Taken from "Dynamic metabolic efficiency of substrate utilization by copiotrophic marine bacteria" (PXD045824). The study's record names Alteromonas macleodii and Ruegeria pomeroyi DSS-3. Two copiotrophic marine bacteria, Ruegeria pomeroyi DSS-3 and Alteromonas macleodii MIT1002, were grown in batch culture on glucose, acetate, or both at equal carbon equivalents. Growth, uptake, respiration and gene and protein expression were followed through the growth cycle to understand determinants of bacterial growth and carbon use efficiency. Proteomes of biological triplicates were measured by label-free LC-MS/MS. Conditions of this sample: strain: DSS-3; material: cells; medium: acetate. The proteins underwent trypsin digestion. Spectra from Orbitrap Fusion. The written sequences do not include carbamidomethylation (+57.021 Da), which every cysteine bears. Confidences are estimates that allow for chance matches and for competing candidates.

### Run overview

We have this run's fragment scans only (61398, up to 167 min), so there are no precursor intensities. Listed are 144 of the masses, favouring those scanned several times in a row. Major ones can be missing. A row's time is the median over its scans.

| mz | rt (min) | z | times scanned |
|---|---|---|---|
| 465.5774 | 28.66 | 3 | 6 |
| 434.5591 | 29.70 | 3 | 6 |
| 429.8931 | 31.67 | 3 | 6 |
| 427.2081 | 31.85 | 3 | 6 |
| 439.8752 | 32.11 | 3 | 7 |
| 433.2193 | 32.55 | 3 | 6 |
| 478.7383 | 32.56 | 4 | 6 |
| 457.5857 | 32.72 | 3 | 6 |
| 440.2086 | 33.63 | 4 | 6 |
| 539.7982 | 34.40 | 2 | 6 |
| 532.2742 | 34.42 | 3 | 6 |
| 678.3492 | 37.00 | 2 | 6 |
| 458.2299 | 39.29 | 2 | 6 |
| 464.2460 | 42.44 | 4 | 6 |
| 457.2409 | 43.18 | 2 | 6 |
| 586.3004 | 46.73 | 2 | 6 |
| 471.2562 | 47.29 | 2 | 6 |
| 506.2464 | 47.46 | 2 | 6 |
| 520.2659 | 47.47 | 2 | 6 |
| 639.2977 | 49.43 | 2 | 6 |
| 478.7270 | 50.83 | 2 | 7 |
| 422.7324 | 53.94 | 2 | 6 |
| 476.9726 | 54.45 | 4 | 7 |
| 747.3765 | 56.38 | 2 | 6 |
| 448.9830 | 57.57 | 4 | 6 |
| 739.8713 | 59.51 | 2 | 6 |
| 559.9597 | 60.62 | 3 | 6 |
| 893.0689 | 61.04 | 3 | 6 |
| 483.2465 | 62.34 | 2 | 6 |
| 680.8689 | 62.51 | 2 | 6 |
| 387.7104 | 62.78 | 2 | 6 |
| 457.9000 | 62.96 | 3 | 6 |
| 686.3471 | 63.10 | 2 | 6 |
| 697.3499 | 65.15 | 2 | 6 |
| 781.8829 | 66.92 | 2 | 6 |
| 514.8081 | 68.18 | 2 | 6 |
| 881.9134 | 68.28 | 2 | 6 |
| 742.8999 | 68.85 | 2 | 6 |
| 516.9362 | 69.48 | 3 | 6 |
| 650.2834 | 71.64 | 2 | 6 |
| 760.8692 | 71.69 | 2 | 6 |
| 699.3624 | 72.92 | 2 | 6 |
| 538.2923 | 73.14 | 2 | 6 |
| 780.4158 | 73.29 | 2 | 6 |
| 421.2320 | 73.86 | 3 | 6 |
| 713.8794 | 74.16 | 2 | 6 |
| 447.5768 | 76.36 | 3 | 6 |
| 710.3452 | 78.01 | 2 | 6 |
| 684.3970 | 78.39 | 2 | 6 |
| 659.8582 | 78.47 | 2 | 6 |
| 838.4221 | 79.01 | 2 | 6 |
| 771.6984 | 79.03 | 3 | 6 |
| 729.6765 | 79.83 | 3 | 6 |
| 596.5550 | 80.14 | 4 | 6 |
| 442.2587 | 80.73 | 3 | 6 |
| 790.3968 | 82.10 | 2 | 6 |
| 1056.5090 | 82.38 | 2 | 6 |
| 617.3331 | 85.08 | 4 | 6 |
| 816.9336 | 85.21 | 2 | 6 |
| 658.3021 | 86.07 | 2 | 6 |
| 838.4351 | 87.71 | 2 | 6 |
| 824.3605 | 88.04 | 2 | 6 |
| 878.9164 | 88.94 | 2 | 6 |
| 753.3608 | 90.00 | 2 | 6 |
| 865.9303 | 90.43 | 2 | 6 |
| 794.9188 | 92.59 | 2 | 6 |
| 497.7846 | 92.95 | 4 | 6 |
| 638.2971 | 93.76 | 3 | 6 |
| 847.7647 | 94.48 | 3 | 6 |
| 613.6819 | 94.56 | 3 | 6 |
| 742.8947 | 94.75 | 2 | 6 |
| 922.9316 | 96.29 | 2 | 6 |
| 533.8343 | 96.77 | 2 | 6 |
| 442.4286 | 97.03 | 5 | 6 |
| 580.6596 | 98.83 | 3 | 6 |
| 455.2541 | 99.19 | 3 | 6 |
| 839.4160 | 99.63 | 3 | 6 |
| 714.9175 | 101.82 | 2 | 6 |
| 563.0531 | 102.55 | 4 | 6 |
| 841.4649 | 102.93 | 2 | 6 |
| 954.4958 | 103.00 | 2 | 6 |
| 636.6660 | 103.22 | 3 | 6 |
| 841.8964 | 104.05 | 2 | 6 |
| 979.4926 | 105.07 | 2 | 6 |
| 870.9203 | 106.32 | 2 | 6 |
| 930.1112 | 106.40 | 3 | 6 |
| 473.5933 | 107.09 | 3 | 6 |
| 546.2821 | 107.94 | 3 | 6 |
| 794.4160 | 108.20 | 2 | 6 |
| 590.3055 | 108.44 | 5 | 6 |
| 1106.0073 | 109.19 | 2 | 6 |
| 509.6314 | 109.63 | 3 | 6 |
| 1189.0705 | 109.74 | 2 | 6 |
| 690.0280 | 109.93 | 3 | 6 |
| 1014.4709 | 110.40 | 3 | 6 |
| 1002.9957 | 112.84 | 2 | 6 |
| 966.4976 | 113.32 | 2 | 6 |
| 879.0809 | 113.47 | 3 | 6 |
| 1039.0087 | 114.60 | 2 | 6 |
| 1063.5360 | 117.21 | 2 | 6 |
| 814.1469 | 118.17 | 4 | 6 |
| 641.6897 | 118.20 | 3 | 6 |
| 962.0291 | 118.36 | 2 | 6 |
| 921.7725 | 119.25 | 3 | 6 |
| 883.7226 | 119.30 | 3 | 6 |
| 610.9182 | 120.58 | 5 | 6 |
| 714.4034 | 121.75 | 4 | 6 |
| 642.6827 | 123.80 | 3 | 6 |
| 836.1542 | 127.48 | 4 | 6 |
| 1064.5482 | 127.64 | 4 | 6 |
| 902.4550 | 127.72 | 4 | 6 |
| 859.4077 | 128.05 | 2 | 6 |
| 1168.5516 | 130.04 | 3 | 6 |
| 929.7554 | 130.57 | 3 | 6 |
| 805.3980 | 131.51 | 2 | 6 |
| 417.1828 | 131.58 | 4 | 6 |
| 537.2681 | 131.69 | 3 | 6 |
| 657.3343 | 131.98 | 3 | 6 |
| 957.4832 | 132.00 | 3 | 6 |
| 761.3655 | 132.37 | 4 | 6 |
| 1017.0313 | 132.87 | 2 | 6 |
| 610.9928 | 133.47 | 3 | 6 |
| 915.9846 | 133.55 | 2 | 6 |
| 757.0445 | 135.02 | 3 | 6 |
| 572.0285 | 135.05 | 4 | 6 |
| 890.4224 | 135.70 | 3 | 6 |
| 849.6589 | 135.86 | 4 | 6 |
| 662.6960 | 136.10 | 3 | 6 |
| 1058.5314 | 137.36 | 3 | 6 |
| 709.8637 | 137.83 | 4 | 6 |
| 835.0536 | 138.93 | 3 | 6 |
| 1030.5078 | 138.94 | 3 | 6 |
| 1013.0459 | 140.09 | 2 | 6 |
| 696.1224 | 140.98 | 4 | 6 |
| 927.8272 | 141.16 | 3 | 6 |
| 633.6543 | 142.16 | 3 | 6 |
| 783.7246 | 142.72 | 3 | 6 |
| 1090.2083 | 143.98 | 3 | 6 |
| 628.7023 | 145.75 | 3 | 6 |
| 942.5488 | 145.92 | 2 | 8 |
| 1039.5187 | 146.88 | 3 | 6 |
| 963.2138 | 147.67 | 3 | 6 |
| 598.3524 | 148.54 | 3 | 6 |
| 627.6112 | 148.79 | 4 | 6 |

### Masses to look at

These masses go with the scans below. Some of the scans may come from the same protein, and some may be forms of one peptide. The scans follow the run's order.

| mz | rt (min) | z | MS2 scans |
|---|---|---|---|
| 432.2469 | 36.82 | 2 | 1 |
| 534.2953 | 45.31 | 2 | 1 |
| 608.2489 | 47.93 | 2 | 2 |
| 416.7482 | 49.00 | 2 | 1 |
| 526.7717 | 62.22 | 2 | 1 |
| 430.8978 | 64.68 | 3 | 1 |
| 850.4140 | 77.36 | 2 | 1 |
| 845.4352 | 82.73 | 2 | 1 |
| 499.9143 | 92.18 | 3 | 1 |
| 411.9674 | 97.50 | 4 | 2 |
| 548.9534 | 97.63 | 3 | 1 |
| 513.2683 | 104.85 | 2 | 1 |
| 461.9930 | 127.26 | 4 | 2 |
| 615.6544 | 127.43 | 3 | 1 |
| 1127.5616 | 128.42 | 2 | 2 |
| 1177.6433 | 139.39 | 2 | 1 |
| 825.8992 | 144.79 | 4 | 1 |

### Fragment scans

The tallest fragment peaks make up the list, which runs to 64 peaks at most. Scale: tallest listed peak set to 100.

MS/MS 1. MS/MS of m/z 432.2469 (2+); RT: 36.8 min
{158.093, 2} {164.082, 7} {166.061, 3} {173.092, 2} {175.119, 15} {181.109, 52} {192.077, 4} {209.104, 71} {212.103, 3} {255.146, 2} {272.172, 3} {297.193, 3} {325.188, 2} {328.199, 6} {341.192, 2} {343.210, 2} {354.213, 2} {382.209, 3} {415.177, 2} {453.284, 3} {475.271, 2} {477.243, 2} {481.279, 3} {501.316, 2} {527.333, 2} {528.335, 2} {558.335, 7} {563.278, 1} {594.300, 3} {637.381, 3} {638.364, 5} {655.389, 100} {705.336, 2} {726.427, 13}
Fragment annotation: no ion series assigned
Call: none found

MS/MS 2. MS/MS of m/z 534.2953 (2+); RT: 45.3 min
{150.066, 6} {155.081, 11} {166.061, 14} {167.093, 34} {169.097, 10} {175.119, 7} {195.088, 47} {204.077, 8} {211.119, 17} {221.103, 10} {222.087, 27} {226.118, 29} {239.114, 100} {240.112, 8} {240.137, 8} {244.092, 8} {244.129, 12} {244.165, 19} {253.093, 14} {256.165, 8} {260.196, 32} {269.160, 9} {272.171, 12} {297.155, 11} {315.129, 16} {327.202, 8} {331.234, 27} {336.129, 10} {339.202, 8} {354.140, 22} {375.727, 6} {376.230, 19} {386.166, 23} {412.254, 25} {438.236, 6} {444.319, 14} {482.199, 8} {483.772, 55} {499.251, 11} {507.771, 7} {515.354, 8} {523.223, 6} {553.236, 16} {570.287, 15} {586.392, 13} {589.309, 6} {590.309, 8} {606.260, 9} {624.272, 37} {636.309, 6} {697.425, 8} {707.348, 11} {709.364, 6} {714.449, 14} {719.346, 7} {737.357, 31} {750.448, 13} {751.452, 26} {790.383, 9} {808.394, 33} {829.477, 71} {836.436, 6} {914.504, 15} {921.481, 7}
Fragment annotation: 260.196 = y2, 331.234 = y3, 444.319 = y4, 515.354 = y5, 586.392 = y6, 714.449 = y7, 829.477 = y8, 483.772 = y9^2, 239.114 = b2, 354.140 = b3, 482.199 = b4, 553.236 = b5, 624.272 = b6, 737.357 = b7, 808.394 = b8, 921.481 = b9, 697.425 = y7-NH3, 221.103 = b2-H2O, 336.129 = b3-H2O, 606.260 = b6-H2O, 719.346 = b7-H2O, 790.383 = b8-H2O, 211.119 = a2, 709.364 = a7, 244.092 = DQ internal, 253.093 = HD internal, 256.165 = AAL internal, 315.129 = DQA internal, 327.202 = AALA internal, 386.166 = DQAA internal
Call: THDQAALALK
Reliability: 0.99
Protein: Hydrolase, alpha/beta fold family (SPOA0436, Q5LKE5)

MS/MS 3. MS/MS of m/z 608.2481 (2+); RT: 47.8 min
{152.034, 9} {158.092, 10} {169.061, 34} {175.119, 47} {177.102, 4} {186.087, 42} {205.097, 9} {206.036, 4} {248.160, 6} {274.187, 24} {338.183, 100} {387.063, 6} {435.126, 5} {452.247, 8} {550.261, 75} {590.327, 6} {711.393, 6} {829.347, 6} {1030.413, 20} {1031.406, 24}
Fragment annotation: 175.119 = y1, 338.183 = y2, 550.261 = y4, 1030.413 = y8, 186.087 = b2, 169.061 = b2-NH3, 158.092 = a2
Call: GQSDYDPDYR
Reliability: 0.90
Protein: Hydrolase, alpha/beta fold family (SPOA0436, Q5LKE5)

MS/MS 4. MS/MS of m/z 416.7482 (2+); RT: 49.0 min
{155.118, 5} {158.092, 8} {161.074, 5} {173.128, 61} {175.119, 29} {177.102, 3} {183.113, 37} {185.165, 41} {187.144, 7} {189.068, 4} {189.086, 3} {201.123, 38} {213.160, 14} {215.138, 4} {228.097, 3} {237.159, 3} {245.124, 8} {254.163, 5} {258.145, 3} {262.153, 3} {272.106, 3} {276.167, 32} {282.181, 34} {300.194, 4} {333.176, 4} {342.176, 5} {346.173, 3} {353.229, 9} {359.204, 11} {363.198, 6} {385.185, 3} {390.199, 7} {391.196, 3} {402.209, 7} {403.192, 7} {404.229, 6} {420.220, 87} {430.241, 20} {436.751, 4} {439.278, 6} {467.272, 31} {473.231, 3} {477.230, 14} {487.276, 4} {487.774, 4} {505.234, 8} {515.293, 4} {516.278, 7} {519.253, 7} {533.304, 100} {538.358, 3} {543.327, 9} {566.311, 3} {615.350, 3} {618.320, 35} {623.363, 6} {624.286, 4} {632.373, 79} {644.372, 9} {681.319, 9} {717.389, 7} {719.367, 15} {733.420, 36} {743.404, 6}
Fragment annotation: 175.119 = y1, 262.153 = y2, 363.198 = y3, 420.220 = y4, 533.304 = y5, 632.373 = y6, 733.420 = y7, 201.123 = b2, 300.194 = b3, 158.092 = y1-NH3, 245.124 = y2-NH3, 346.173 = y3-NH3, 402.209 = y4-H2O, 403.192 = y4-NH3, 515.293 = y5-H2O, 516.278 = y5-NH3, 615.350 = y6-NH3, 183.113 = b2-H2O, 282.181 = b3-H2O, 173.128 = a2, 185.165 = VL-CO internal, 189.086 = TS internal, 213.160 = VL internal
Call: VTVLGTSR
Reliability: 0.99
Protein: Hydrolase, alpha/beta fold family (SPOA0436, Q5LKE5)
Probably mixed in: RPVNVGFSGGEK/3 at m/z 416.22, with 254.163 = b2, 333.176 = y3, 353.229 = b3, 390.199 = y4, 467.272 = b4, 477.230 = y5, 623.363 = b6, 681.319 = y7

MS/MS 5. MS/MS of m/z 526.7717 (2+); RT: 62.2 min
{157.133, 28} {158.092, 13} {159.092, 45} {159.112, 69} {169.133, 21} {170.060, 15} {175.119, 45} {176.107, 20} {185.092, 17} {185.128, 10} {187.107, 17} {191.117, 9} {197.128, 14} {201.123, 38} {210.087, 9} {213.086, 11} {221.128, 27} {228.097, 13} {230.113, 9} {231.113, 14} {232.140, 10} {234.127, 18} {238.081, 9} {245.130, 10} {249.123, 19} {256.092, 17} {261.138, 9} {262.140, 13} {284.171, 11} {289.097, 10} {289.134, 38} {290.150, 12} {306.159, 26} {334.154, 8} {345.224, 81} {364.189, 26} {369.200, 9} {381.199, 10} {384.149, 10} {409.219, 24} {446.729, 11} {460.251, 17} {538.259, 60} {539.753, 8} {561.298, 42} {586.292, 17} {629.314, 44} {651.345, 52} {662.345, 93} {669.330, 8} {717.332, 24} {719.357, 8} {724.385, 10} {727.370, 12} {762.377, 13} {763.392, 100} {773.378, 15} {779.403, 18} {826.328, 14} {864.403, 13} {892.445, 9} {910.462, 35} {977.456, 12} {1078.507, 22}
Fragment annotation: 175.119 = y1, 345.224 = y3, 460.251 = y4, 561.298 = y5, 662.345 = y6, 763.392 = y7, 910.462 = y8, 290.150 = b3, 158.092 = y1-NH3, 892.445 = y8-H2O, 446.729 = y8-H2O^2
Call: AAFTTTDGLR
Reliability: 0.99
Protein: Hydrolase, alpha/beta fold family (SPOA0436, Q5LKE5)
Probably mixed in: DGTQIESFR/2 at m/z 526.75, with 409.219 = y3, 538.259 = y4, 651.345 = y5, 779.403 = y6

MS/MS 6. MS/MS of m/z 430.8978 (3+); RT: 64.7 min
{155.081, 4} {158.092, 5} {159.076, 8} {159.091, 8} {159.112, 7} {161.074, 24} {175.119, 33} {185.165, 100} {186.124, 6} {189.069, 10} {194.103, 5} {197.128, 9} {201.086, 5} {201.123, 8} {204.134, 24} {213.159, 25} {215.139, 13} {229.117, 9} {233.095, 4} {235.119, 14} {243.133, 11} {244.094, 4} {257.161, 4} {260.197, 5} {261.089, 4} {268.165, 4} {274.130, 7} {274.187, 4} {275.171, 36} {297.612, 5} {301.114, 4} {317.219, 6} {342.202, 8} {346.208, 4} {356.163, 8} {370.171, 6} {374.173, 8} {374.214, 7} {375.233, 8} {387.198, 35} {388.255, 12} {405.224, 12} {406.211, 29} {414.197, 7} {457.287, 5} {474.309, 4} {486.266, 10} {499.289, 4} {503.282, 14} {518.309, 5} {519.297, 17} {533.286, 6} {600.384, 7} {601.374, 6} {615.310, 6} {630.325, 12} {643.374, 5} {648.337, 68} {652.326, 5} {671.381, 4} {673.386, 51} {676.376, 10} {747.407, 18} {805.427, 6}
Fragment annotation: 175.119 = y1, 387.198 = y3, 194.103 = y3^2, 486.266 = y4, 615.310 = y5, 235.119 = b2, 405.224 = b4, 518.309 = b5, 676.376 = b7, 805.427 = b8, 158.092 = y1-NH3, 370.171 = y3-NH3, 274.130 = b3-H2O
Call: HPGLISAEVPDR
Reliability: 0.99
Protein: Hydrolase, alpha/beta fold family (SPOA0436, Q5LKE5)
Probably mixed in: GMGIDAGLK/2 at m/z 431.23, with 189.069 = b2, 260.197 = y2, 317.219 = y3, 388.255 = y4, 503.282 = y5, 673.386 = y7

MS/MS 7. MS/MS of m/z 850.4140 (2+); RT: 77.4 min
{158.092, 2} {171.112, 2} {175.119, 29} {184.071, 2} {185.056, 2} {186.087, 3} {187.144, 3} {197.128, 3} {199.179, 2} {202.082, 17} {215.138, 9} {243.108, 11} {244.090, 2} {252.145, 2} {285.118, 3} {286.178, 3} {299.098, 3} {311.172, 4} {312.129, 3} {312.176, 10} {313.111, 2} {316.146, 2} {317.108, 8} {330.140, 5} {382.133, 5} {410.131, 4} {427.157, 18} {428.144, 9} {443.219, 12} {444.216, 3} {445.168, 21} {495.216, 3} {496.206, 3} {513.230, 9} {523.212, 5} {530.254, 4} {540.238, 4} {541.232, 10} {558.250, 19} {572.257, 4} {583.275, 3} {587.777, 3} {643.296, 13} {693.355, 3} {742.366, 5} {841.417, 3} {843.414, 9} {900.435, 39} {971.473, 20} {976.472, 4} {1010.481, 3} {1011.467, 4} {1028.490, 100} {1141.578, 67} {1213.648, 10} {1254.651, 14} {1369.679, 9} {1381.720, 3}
Fragment annotation: 175.119 = y1, 312.176 = y2, 443.219 = y3, 572.257 = y4, 643.296 = y5, 742.366 = y6, 843.414 = y7, 900.435 = y8, 971.473 = y9, 1028.490 = y10, 1141.578 = y11, 1254.651 = y12, 1369.679 = y13, 243.108 = b3, 330.140 = b4, 445.168 = b5, 558.250 = b6, 158.092 = y1-NH3, 1010.481 = y10-H2O, 1011.467 = y10-NH3, 312.129 = b4-H2O, 313.111 = b4-NH3, 427.157 = b5-H2O, 428.144 = b5-NH3, 540.238 = b6-H2O, 530.254 = a6, 171.112 = LG internal, 184.071 = NS-H2O internal, 186.087 = AN internal, 202.082 = NS internal, 299.098 = NSD-H2O internal, 317.108 = NSD internal
Call: GANSDILGAGTVAEMHR isolated at M+1
Reliability: 0.99
Protein: Hydrolase, alpha/beta fold family (SPOA0436, Q5LKE5)

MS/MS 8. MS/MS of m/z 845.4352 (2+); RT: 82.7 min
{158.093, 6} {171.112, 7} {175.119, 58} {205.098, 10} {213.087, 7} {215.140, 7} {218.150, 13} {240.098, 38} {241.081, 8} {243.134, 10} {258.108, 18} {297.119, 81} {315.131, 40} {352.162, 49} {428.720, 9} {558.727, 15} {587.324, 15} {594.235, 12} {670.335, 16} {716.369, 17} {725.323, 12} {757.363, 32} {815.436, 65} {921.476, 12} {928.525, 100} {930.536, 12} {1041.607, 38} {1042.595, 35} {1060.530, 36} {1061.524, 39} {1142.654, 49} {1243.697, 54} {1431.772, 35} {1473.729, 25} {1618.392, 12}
Fragment annotation: 175.119 = y1, 587.324 = y5, 716.369 = y6, 815.436 = y7, 928.525 = y8, 1041.607 = y9, 1142.654 = y10, 1243.697 = y11, 1431.772 = y13, 258.108 = b2, 315.131 = b3, 158.093 = y1-NH3, 240.098 = b2-H2O, 241.081 = b2-NH3, 297.119 = b3-H2O, 171.112 = AV internal, 215.140 = TI internal
Call: EQGMTTIIVEQNAVR isolated at M+1
Reliability: 0.99
Protein: Branched-chain amino acid ABC transporter, ATP-binding protein (SPO1017, Q5LUN6)

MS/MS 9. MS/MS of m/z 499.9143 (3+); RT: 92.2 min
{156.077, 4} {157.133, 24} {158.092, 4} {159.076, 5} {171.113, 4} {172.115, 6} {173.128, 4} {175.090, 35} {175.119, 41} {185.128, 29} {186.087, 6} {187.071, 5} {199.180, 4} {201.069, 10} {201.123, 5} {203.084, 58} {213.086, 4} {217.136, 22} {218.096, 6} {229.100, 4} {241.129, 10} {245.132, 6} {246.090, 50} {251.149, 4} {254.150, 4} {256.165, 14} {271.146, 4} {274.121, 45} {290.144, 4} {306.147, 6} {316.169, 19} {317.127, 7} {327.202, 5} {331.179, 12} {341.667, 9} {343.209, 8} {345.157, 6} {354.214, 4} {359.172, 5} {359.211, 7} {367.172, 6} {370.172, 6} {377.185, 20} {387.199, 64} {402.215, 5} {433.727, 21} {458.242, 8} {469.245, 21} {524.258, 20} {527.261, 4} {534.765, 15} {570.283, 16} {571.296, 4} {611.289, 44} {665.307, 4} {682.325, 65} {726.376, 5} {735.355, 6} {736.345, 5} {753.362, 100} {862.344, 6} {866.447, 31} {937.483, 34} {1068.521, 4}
Fragment annotation: 175.119 = y1, 290.144 = y2, 387.199 = y3, 524.258 = y4, 611.289 = y5, 306.147 = y5^2, 682.325 = y6, 341.667 = y6^2, 753.362 = y7, 377.185 = y7^2, 866.447 = y8, 433.727 = y8^2, 937.483 = y9, 469.245 = y9^2, 1068.521 = y10, 534.765 = y10^2, 570.283 = y11^2, 246.090 = b3, 359.172 = b4, 158.092 = y1-NH3, 370.172 = y3-NH3, 735.355 = y7-H2O, 218.096 = a3, 331.179 = a4, 157.133 = IA-CO internal, 159.076 = AS internal, 175.090 = AM-CO internal, 185.128 = IA internal, 203.084 = AM internal, 213.086 = PD internal, 217.136 = MI-CO internal, 245.132 = MI internal, 256.165 = ALA internal, 274.121 = AMA internal, 316.169 = MIA internal, 327.202 = ALAA internal, 367.172 = AASH internal
Call: GGMIAMALAASHPDR
Reliability: 0.99
Protein: Hydrolase, alpha/beta fold family (SPOA0436, Q5LKE5)

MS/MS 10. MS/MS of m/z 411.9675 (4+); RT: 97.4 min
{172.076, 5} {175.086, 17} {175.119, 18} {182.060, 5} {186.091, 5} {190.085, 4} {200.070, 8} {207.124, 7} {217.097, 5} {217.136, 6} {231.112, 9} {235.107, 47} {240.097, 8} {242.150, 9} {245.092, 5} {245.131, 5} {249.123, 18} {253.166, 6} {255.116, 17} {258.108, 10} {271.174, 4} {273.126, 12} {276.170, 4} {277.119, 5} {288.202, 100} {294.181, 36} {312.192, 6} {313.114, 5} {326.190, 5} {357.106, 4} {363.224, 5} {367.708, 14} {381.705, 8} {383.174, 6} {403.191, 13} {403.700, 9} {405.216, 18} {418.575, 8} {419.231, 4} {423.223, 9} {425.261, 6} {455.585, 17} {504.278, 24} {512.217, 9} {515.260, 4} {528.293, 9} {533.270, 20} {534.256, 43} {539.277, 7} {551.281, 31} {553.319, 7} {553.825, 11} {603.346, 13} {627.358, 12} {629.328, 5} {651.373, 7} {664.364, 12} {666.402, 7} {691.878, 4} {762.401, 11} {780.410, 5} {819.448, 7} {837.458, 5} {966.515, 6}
Fragment annotation: 175.119 = y1, 288.202 = y2, 504.278 = y4, 603.346 = y5, 837.458 = y7, 419.231 = y7^2, 553.825 = y9^2, 627.358 = y10^2, 418.575 = y10^3, 691.878 = y11^2, 271.174 = y2-NH3, 819.448 = y7-H2O, 245.092 = b2-H2O, 235.107 = a2
Call: DFEFLRPHVTDLR
Reliability: 0.99
Protein: Hydrolase, alpha/beta fold family (SPOA0436, Q5LKE5)

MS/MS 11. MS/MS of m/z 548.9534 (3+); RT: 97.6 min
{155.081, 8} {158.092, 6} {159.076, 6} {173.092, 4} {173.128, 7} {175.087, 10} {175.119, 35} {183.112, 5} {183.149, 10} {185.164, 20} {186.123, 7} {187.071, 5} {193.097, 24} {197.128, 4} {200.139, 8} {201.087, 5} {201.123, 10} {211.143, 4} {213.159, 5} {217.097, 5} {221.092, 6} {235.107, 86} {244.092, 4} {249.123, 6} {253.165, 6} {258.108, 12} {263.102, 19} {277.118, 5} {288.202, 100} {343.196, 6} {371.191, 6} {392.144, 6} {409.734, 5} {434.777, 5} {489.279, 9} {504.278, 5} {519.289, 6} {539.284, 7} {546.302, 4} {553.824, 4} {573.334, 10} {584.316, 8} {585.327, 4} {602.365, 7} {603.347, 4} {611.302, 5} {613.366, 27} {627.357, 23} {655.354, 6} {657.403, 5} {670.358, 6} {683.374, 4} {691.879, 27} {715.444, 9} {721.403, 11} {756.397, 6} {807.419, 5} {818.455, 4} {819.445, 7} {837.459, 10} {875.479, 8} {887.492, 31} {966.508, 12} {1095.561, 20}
The same neutral mass as scan 10, in a different charge state and at about the same time. The peaks in common include scan 10's y1, y2, y4, y5, y7, y9^2, y10^2 and y11^2.
Fragment annotation: 175.119 = y1, 288.202 = y2, 504.278 = y4, 603.347 = y5, 837.459 = y7, 553.824 = y9^2, 627.357 = y10^2, 691.879 = y11^2, 263.102 = b2, 392.144 = b3, 158.092 = y1-NH3, 819.445 = y7-H2O, 235.107 = a2, 173.128 = VT-CO internal, 183.112 = VT-H2O internal, 201.123 = VT internal, 249.123 = FE-CO internal, 277.118 = FE internal, 546.302 = EFLR internal
Call: DFEFLRPHVTDLR
Reliability: 0.99
Protein: Hydrolase, alpha/beta fold family (SPOA0436, Q5LKE5)

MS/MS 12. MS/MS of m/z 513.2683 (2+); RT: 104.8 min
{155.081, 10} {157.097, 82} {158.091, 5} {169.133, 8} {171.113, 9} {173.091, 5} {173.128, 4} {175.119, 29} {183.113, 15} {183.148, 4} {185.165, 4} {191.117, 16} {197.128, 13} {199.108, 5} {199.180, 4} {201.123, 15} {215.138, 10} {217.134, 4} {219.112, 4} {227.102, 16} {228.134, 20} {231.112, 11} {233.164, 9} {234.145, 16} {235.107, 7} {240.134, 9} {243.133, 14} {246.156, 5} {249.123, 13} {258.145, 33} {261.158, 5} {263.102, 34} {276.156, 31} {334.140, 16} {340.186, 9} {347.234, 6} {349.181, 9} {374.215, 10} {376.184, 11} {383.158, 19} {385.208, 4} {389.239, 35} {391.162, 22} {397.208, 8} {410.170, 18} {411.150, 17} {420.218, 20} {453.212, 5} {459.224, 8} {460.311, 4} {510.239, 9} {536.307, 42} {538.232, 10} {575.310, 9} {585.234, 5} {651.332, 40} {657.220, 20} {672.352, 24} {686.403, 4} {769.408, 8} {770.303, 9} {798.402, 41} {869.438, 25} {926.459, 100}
Fragment annotation: no ion series assigned
Call: no confident match

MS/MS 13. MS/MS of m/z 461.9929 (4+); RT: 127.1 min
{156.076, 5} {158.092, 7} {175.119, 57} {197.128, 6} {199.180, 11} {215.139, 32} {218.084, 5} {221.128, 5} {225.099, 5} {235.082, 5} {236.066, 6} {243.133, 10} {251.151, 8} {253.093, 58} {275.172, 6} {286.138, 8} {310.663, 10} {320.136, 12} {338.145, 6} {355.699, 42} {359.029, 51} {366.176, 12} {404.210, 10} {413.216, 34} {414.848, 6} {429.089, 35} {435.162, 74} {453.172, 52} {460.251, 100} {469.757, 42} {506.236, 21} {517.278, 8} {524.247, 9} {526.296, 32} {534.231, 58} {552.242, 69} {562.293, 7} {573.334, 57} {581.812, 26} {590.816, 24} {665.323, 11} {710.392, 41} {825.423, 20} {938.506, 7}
Fragment annotation: 175.119 = y1, 460.251 = y4, 573.334 = y5, 710.392 = y6, 355.699 = y6^2, 825.423 = y7, 413.216 = y7^2, 938.506 = y8, 469.757 = y8^2, 526.296 = y9^2, 590.816 = y10^2, 338.145 = b3, 453.172 = b4, 552.242 = b5, 665.323 = b6, 158.092 = y1-NH3, 404.210 = y7-H2O^2, 581.812 = y10-H2O^2, 320.136 = b3-H2O, 435.162 = b4-H2O, 218.084 = b4-H2O^2, 534.231 = b5-H2O, 524.247 = a5, 215.139 = IE-CO internal, 225.099 = HD-CO internal, 243.133 = IE internal, 251.151 = HL internal, 253.093 = HD internal, 286.138 = GLD internal, 366.176 = LDH internal
Call: EAHDVIELLDHLGLDR
Reliability: 0.99
Protein: Hydrolase, alpha/beta fold family (SPOA0436, Q5LKE5)

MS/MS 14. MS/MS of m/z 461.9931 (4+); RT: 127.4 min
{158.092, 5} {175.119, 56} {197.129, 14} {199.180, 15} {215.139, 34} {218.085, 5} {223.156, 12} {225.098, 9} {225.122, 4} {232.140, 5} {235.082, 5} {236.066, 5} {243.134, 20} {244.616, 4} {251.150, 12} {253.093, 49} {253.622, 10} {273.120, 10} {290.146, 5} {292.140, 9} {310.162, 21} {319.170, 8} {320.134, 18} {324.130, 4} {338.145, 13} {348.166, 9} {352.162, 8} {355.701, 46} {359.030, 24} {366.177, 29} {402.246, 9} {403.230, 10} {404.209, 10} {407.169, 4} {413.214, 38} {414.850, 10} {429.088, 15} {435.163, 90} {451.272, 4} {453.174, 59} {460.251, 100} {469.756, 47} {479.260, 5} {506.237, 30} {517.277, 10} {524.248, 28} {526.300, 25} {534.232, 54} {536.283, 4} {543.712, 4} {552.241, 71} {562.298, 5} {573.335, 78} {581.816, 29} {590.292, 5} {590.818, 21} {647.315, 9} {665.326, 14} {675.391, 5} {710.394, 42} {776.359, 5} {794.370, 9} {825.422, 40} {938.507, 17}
Same precursor as scan 13 and at about the same time. Shared peaks include scan 13's y6, y6^2, y7, y7^2, y8, y8^2, y9^2 and y10^2.
Fragment annotation: 175.119 = y1, 290.146 = y2, 403.230 = y3, 460.251 = y4, 573.335 = y5, 710.394 = y6, 355.701 = y6^2, 825.422 = y7, 413.214 = y7^2, 938.507 = y8, 469.756 = y8^2, 526.300 = y9^2, 590.818 = y10^2, 338.145 = b3, 453.174 = b4, 552.241 = b5, 665.326 = b6, 794.370 = b7, 158.092 = y1-NH3, 273.120 = y2-NH3, 404.209 = y7-H2O^2, 581.816 = y10-H2O^2, 320.134 = b3-H2O, 435.163 = b4-H2O, 218.085 = b4-H2O^2, 534.232 = b5-H2O, 647.315 = b6-H2O, 776.359 = b7-H2O, 524.248 = a5, 215.139 = IE-CO internal, 223.156 = HL-CO internal, 225.098 = HD-CO internal, 225.122 = IE-H2O internal, 243.134 = IE internal, 251.150 = HL internal, 253.093 = HD internal, 324.130 = AHD internal, 352.162 = HDV internal, 366.177 = LDH internal, 479.260 = LLDH internal
Call: EAHDVIELLDHLGLDR
Reliability: 0.99
Protein: Hydrolase, alpha/beta fold family (SPOA0436, Q5LKE5)

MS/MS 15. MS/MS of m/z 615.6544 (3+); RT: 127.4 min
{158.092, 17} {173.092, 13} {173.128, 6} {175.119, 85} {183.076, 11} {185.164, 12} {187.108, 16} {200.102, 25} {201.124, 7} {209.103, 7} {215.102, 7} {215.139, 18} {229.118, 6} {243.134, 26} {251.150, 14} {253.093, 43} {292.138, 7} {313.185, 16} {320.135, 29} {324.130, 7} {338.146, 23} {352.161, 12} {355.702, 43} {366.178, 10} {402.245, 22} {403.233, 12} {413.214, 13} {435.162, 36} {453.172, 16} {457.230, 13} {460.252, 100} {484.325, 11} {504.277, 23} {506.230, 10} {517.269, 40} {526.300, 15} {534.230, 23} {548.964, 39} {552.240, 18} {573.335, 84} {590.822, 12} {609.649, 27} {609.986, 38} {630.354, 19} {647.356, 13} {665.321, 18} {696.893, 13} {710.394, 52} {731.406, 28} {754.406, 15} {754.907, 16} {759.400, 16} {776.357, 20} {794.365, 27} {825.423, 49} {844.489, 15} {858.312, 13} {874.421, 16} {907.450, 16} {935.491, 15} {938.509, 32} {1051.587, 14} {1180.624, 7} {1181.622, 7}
The same neutral mass as scan 13, in a different charge state and at about the same time. Recurring here: scan 13's y5, y6, y6^2, y7, y7^2, y8, y9^2 and y10^2.
Fragment annotation: 175.119 = y1, 403.233 = y3, 460.252 = y4, 573.335 = y5, 710.394 = y6, 355.702 = y6^2, 825.423 = y7, 413.214 = y7^2, 938.509 = y8, 1051.587 = y9, 526.300 = y9^2, 1180.624 = y10, 590.822 = y10^2, 647.356 = y11^2, 696.893 = y12^2, 754.406 = y13^2, 548.964 = y14^3, 338.146 = b3, 453.172 = b4, 552.240 = b5, 665.321 = b6, 794.365 = b7, 907.450 = b8, 158.092 = y1-NH3, 183.076 = b2-H2O, 320.135 = b3-H2O, 435.162 = b4-H2O, 534.230 = b5-H2O, 776.357 = b7-H2O, 173.092 = a2, 609.649 = precursor-H2O^3, 609.986 = precursor-NH3^3, 187.108 = DV-CO internal, 201.124 = LD-CO internal, 209.103 = AH internal, 215.102 = DV internal, 215.139 = IE-CO internal, 229.118 = LD internal, 243.134 = IE internal, 251.150 = HL internal, 253.093 = HD internal, 324.130 = AHD internal, 352.161 = HDV internal, 366.178 = LDH internal, 457.230 = DVIE internal, 754.907 = y13^2 M+1, 1181.622 = y10 M+1
Call: EAHDVIELLDHLGLDR
Reliability: 0.99
Protein: Hydrolase, alpha/beta fold family (SPOA0436, Q5LKE5)
Probably mixed in: AQLIGFDDAALGAVLSER/3 at m/z 615.99, with 200.102 = b2, 313.185 = b3, 504.277 = y4, 731.406 = y7, 844.489 = y8

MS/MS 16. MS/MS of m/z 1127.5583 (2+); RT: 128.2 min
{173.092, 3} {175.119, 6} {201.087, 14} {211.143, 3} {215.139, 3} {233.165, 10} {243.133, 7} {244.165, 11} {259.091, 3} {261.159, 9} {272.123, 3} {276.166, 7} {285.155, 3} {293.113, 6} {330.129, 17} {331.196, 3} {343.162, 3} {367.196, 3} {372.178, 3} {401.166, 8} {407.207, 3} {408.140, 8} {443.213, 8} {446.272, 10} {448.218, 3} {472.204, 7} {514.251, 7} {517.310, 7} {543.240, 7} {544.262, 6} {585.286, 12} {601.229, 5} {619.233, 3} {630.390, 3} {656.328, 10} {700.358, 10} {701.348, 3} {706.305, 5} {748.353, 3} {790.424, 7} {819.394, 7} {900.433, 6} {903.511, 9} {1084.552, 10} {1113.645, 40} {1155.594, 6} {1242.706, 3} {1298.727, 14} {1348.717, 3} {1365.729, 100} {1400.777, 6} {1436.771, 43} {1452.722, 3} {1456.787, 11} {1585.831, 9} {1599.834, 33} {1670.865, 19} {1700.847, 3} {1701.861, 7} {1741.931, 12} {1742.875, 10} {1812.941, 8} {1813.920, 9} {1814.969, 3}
Fragment annotation: 175.119 = y1, 276.166 = y2, 446.272 = y4, 517.310 = y5, 630.390 = y6, 790.424 = y7, 903.511 = y8, 1113.645 = y10, 1298.727 = y12, 1456.787 = y14, 1585.831 = y15, 1700.847 = y16, 261.159 = b2, 233.165 = a2, 408.140 = YED internal, 1701.861 = y16 M+1
Call: LFYEDEGTGQPLLCLAGLTR isolated at M+1
Reliability: 0.85
Could also be: another sequence or form, probability 0.15
Protein: Hydrolase, alpha/beta fold family (SPOA0436, Q5LKE5)

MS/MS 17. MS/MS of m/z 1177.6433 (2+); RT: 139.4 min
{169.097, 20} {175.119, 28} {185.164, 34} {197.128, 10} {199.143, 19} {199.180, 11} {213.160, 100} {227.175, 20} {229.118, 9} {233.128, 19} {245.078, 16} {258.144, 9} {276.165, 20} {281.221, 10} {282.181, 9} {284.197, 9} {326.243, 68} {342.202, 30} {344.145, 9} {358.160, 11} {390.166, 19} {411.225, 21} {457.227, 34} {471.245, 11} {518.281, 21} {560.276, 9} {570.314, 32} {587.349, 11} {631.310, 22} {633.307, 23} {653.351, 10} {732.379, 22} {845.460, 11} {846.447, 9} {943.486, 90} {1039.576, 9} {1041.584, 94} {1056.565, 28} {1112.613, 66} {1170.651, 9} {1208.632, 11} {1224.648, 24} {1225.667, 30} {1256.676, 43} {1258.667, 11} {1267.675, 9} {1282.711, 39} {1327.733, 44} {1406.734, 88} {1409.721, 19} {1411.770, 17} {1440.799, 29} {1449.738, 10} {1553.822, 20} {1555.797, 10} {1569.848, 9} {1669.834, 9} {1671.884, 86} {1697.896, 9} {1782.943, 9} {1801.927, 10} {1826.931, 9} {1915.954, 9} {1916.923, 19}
Fragment annotation: 518.281 = y4, 633.307 = y5, 732.379 = y6, 845.460 = y7, 1041.584 = y9, 1112.613 = y10, 1282.711 = y12, 1411.770 = y13, 1671.884 = y15, 1915.954 = y17, 213.160 = b2, 326.243 = b3, 258.144 = y2-H2O, 1224.648 = b11-H2O, 185.164 = a2, 282.181 = LAP internal, 342.202 = LLD internal, 344.145 = VDE internal, 358.160 = LDE internal, 390.166 = EPY internal, 457.227 = IVDE internal, 471.245 = LLDE internal, 631.310 = PYEGLA internal, 653.351 = PVIVDE internal
Call: VLLLDEPYEGLAPVIVDEIEK
Reliability: 0.99
Protein: Branched-chain amino acid ABC transporter, ATP-binding protein (SPO1017, Q5LUN6)

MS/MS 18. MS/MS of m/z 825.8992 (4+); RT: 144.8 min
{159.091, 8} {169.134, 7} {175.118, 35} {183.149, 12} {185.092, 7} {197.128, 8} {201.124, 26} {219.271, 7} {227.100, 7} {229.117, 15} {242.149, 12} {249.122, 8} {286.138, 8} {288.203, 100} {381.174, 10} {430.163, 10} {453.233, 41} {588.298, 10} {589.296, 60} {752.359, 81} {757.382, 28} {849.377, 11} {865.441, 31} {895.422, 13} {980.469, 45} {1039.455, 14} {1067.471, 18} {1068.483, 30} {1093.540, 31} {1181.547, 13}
Fragment annotation: no ion series assigned
Call: unassigned

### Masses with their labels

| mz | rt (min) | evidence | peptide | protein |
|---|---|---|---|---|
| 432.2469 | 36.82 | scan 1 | unknown | - |
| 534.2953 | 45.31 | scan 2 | THDQAALALK | Hydrolase, alpha/beta fold family (Q5LKE5) |
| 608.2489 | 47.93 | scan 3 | GQSDYDPDYR | Hydrolase, alpha/beta fold family (Q5LKE5) |
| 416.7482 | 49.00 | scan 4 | VTVLGTSR | Hydrolase, alpha/beta fold family (Q5LKE5) |
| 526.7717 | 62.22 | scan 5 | AAFTTTDGLR | Hydrolase, alpha/beta fold family (Q5LKE5) |
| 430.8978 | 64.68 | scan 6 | HPGLISAEVPDR | Hydrolase, alpha/beta fold family (Q5LKE5) |
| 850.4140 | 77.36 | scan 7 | GANSDILGAGTVAEMHR isolated at M+1 | Hydrolase, alpha/beta fold family (Q5LKE5) |
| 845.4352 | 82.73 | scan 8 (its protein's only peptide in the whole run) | EQGMTTIIVEQNAVR isolated at M+1 | Branched-chain amino acid ABC transporter, ATP-binding protein (Q5LUN6) (rests on one peptide) |
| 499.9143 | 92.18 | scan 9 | GGMIAMALAASHPDR | Hydrolase, alpha/beta fold family (Q5LKE5) |
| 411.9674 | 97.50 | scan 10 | DFEFLRPHVTDLR | Hydrolase, alpha/beta fold family (Q5LKE5) |
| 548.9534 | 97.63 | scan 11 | DFEFLRPHVTDLR | Hydrolase, alpha/beta fold family (Q5LKE5) |
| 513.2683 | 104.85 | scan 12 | unknown | - |
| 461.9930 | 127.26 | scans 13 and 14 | EAHDVIELLDHLGLDR | Hydrolase, alpha/beta fold family (Q5LKE5) |
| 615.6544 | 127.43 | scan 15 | EAHDVIELLDHLGLDR | Hydrolase, alpha/beta fold family (Q5LKE5) |
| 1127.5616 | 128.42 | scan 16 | LFYEDEGTGQPLLCLAGLTR isolated at M+1 | Hydrolase, alpha/beta fold family (Q5LKE5) |
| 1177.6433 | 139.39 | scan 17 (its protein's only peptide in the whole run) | VLLLDEPYEGLAPVIVDEIEK | Branched-chain amino acid ABC transporter, ATP-binding protein (Q5LUN6) (rests on one peptide) |
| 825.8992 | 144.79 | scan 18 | unknown | - |

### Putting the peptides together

- Scans 2, 3, 4, 5, 6, 7, 9, 10, 11, 13, 14, 15 and 16: 10 peptides of Hydrolase, alpha/beta fold family (SPOA0436, Q5LKE5). These scans cover residues 2-31, 35-47, 57-66, 73-111, 144-153, 224-240 and 242-253 of its 275 residues.
- Scans 8 and 17: 2 peptides of Branched-chain amino acid ABC transporter, ATP-binding protein (SPO1017, Q5LUN6). These scans cover residues 172-192 and 199-213 of its 251 residues.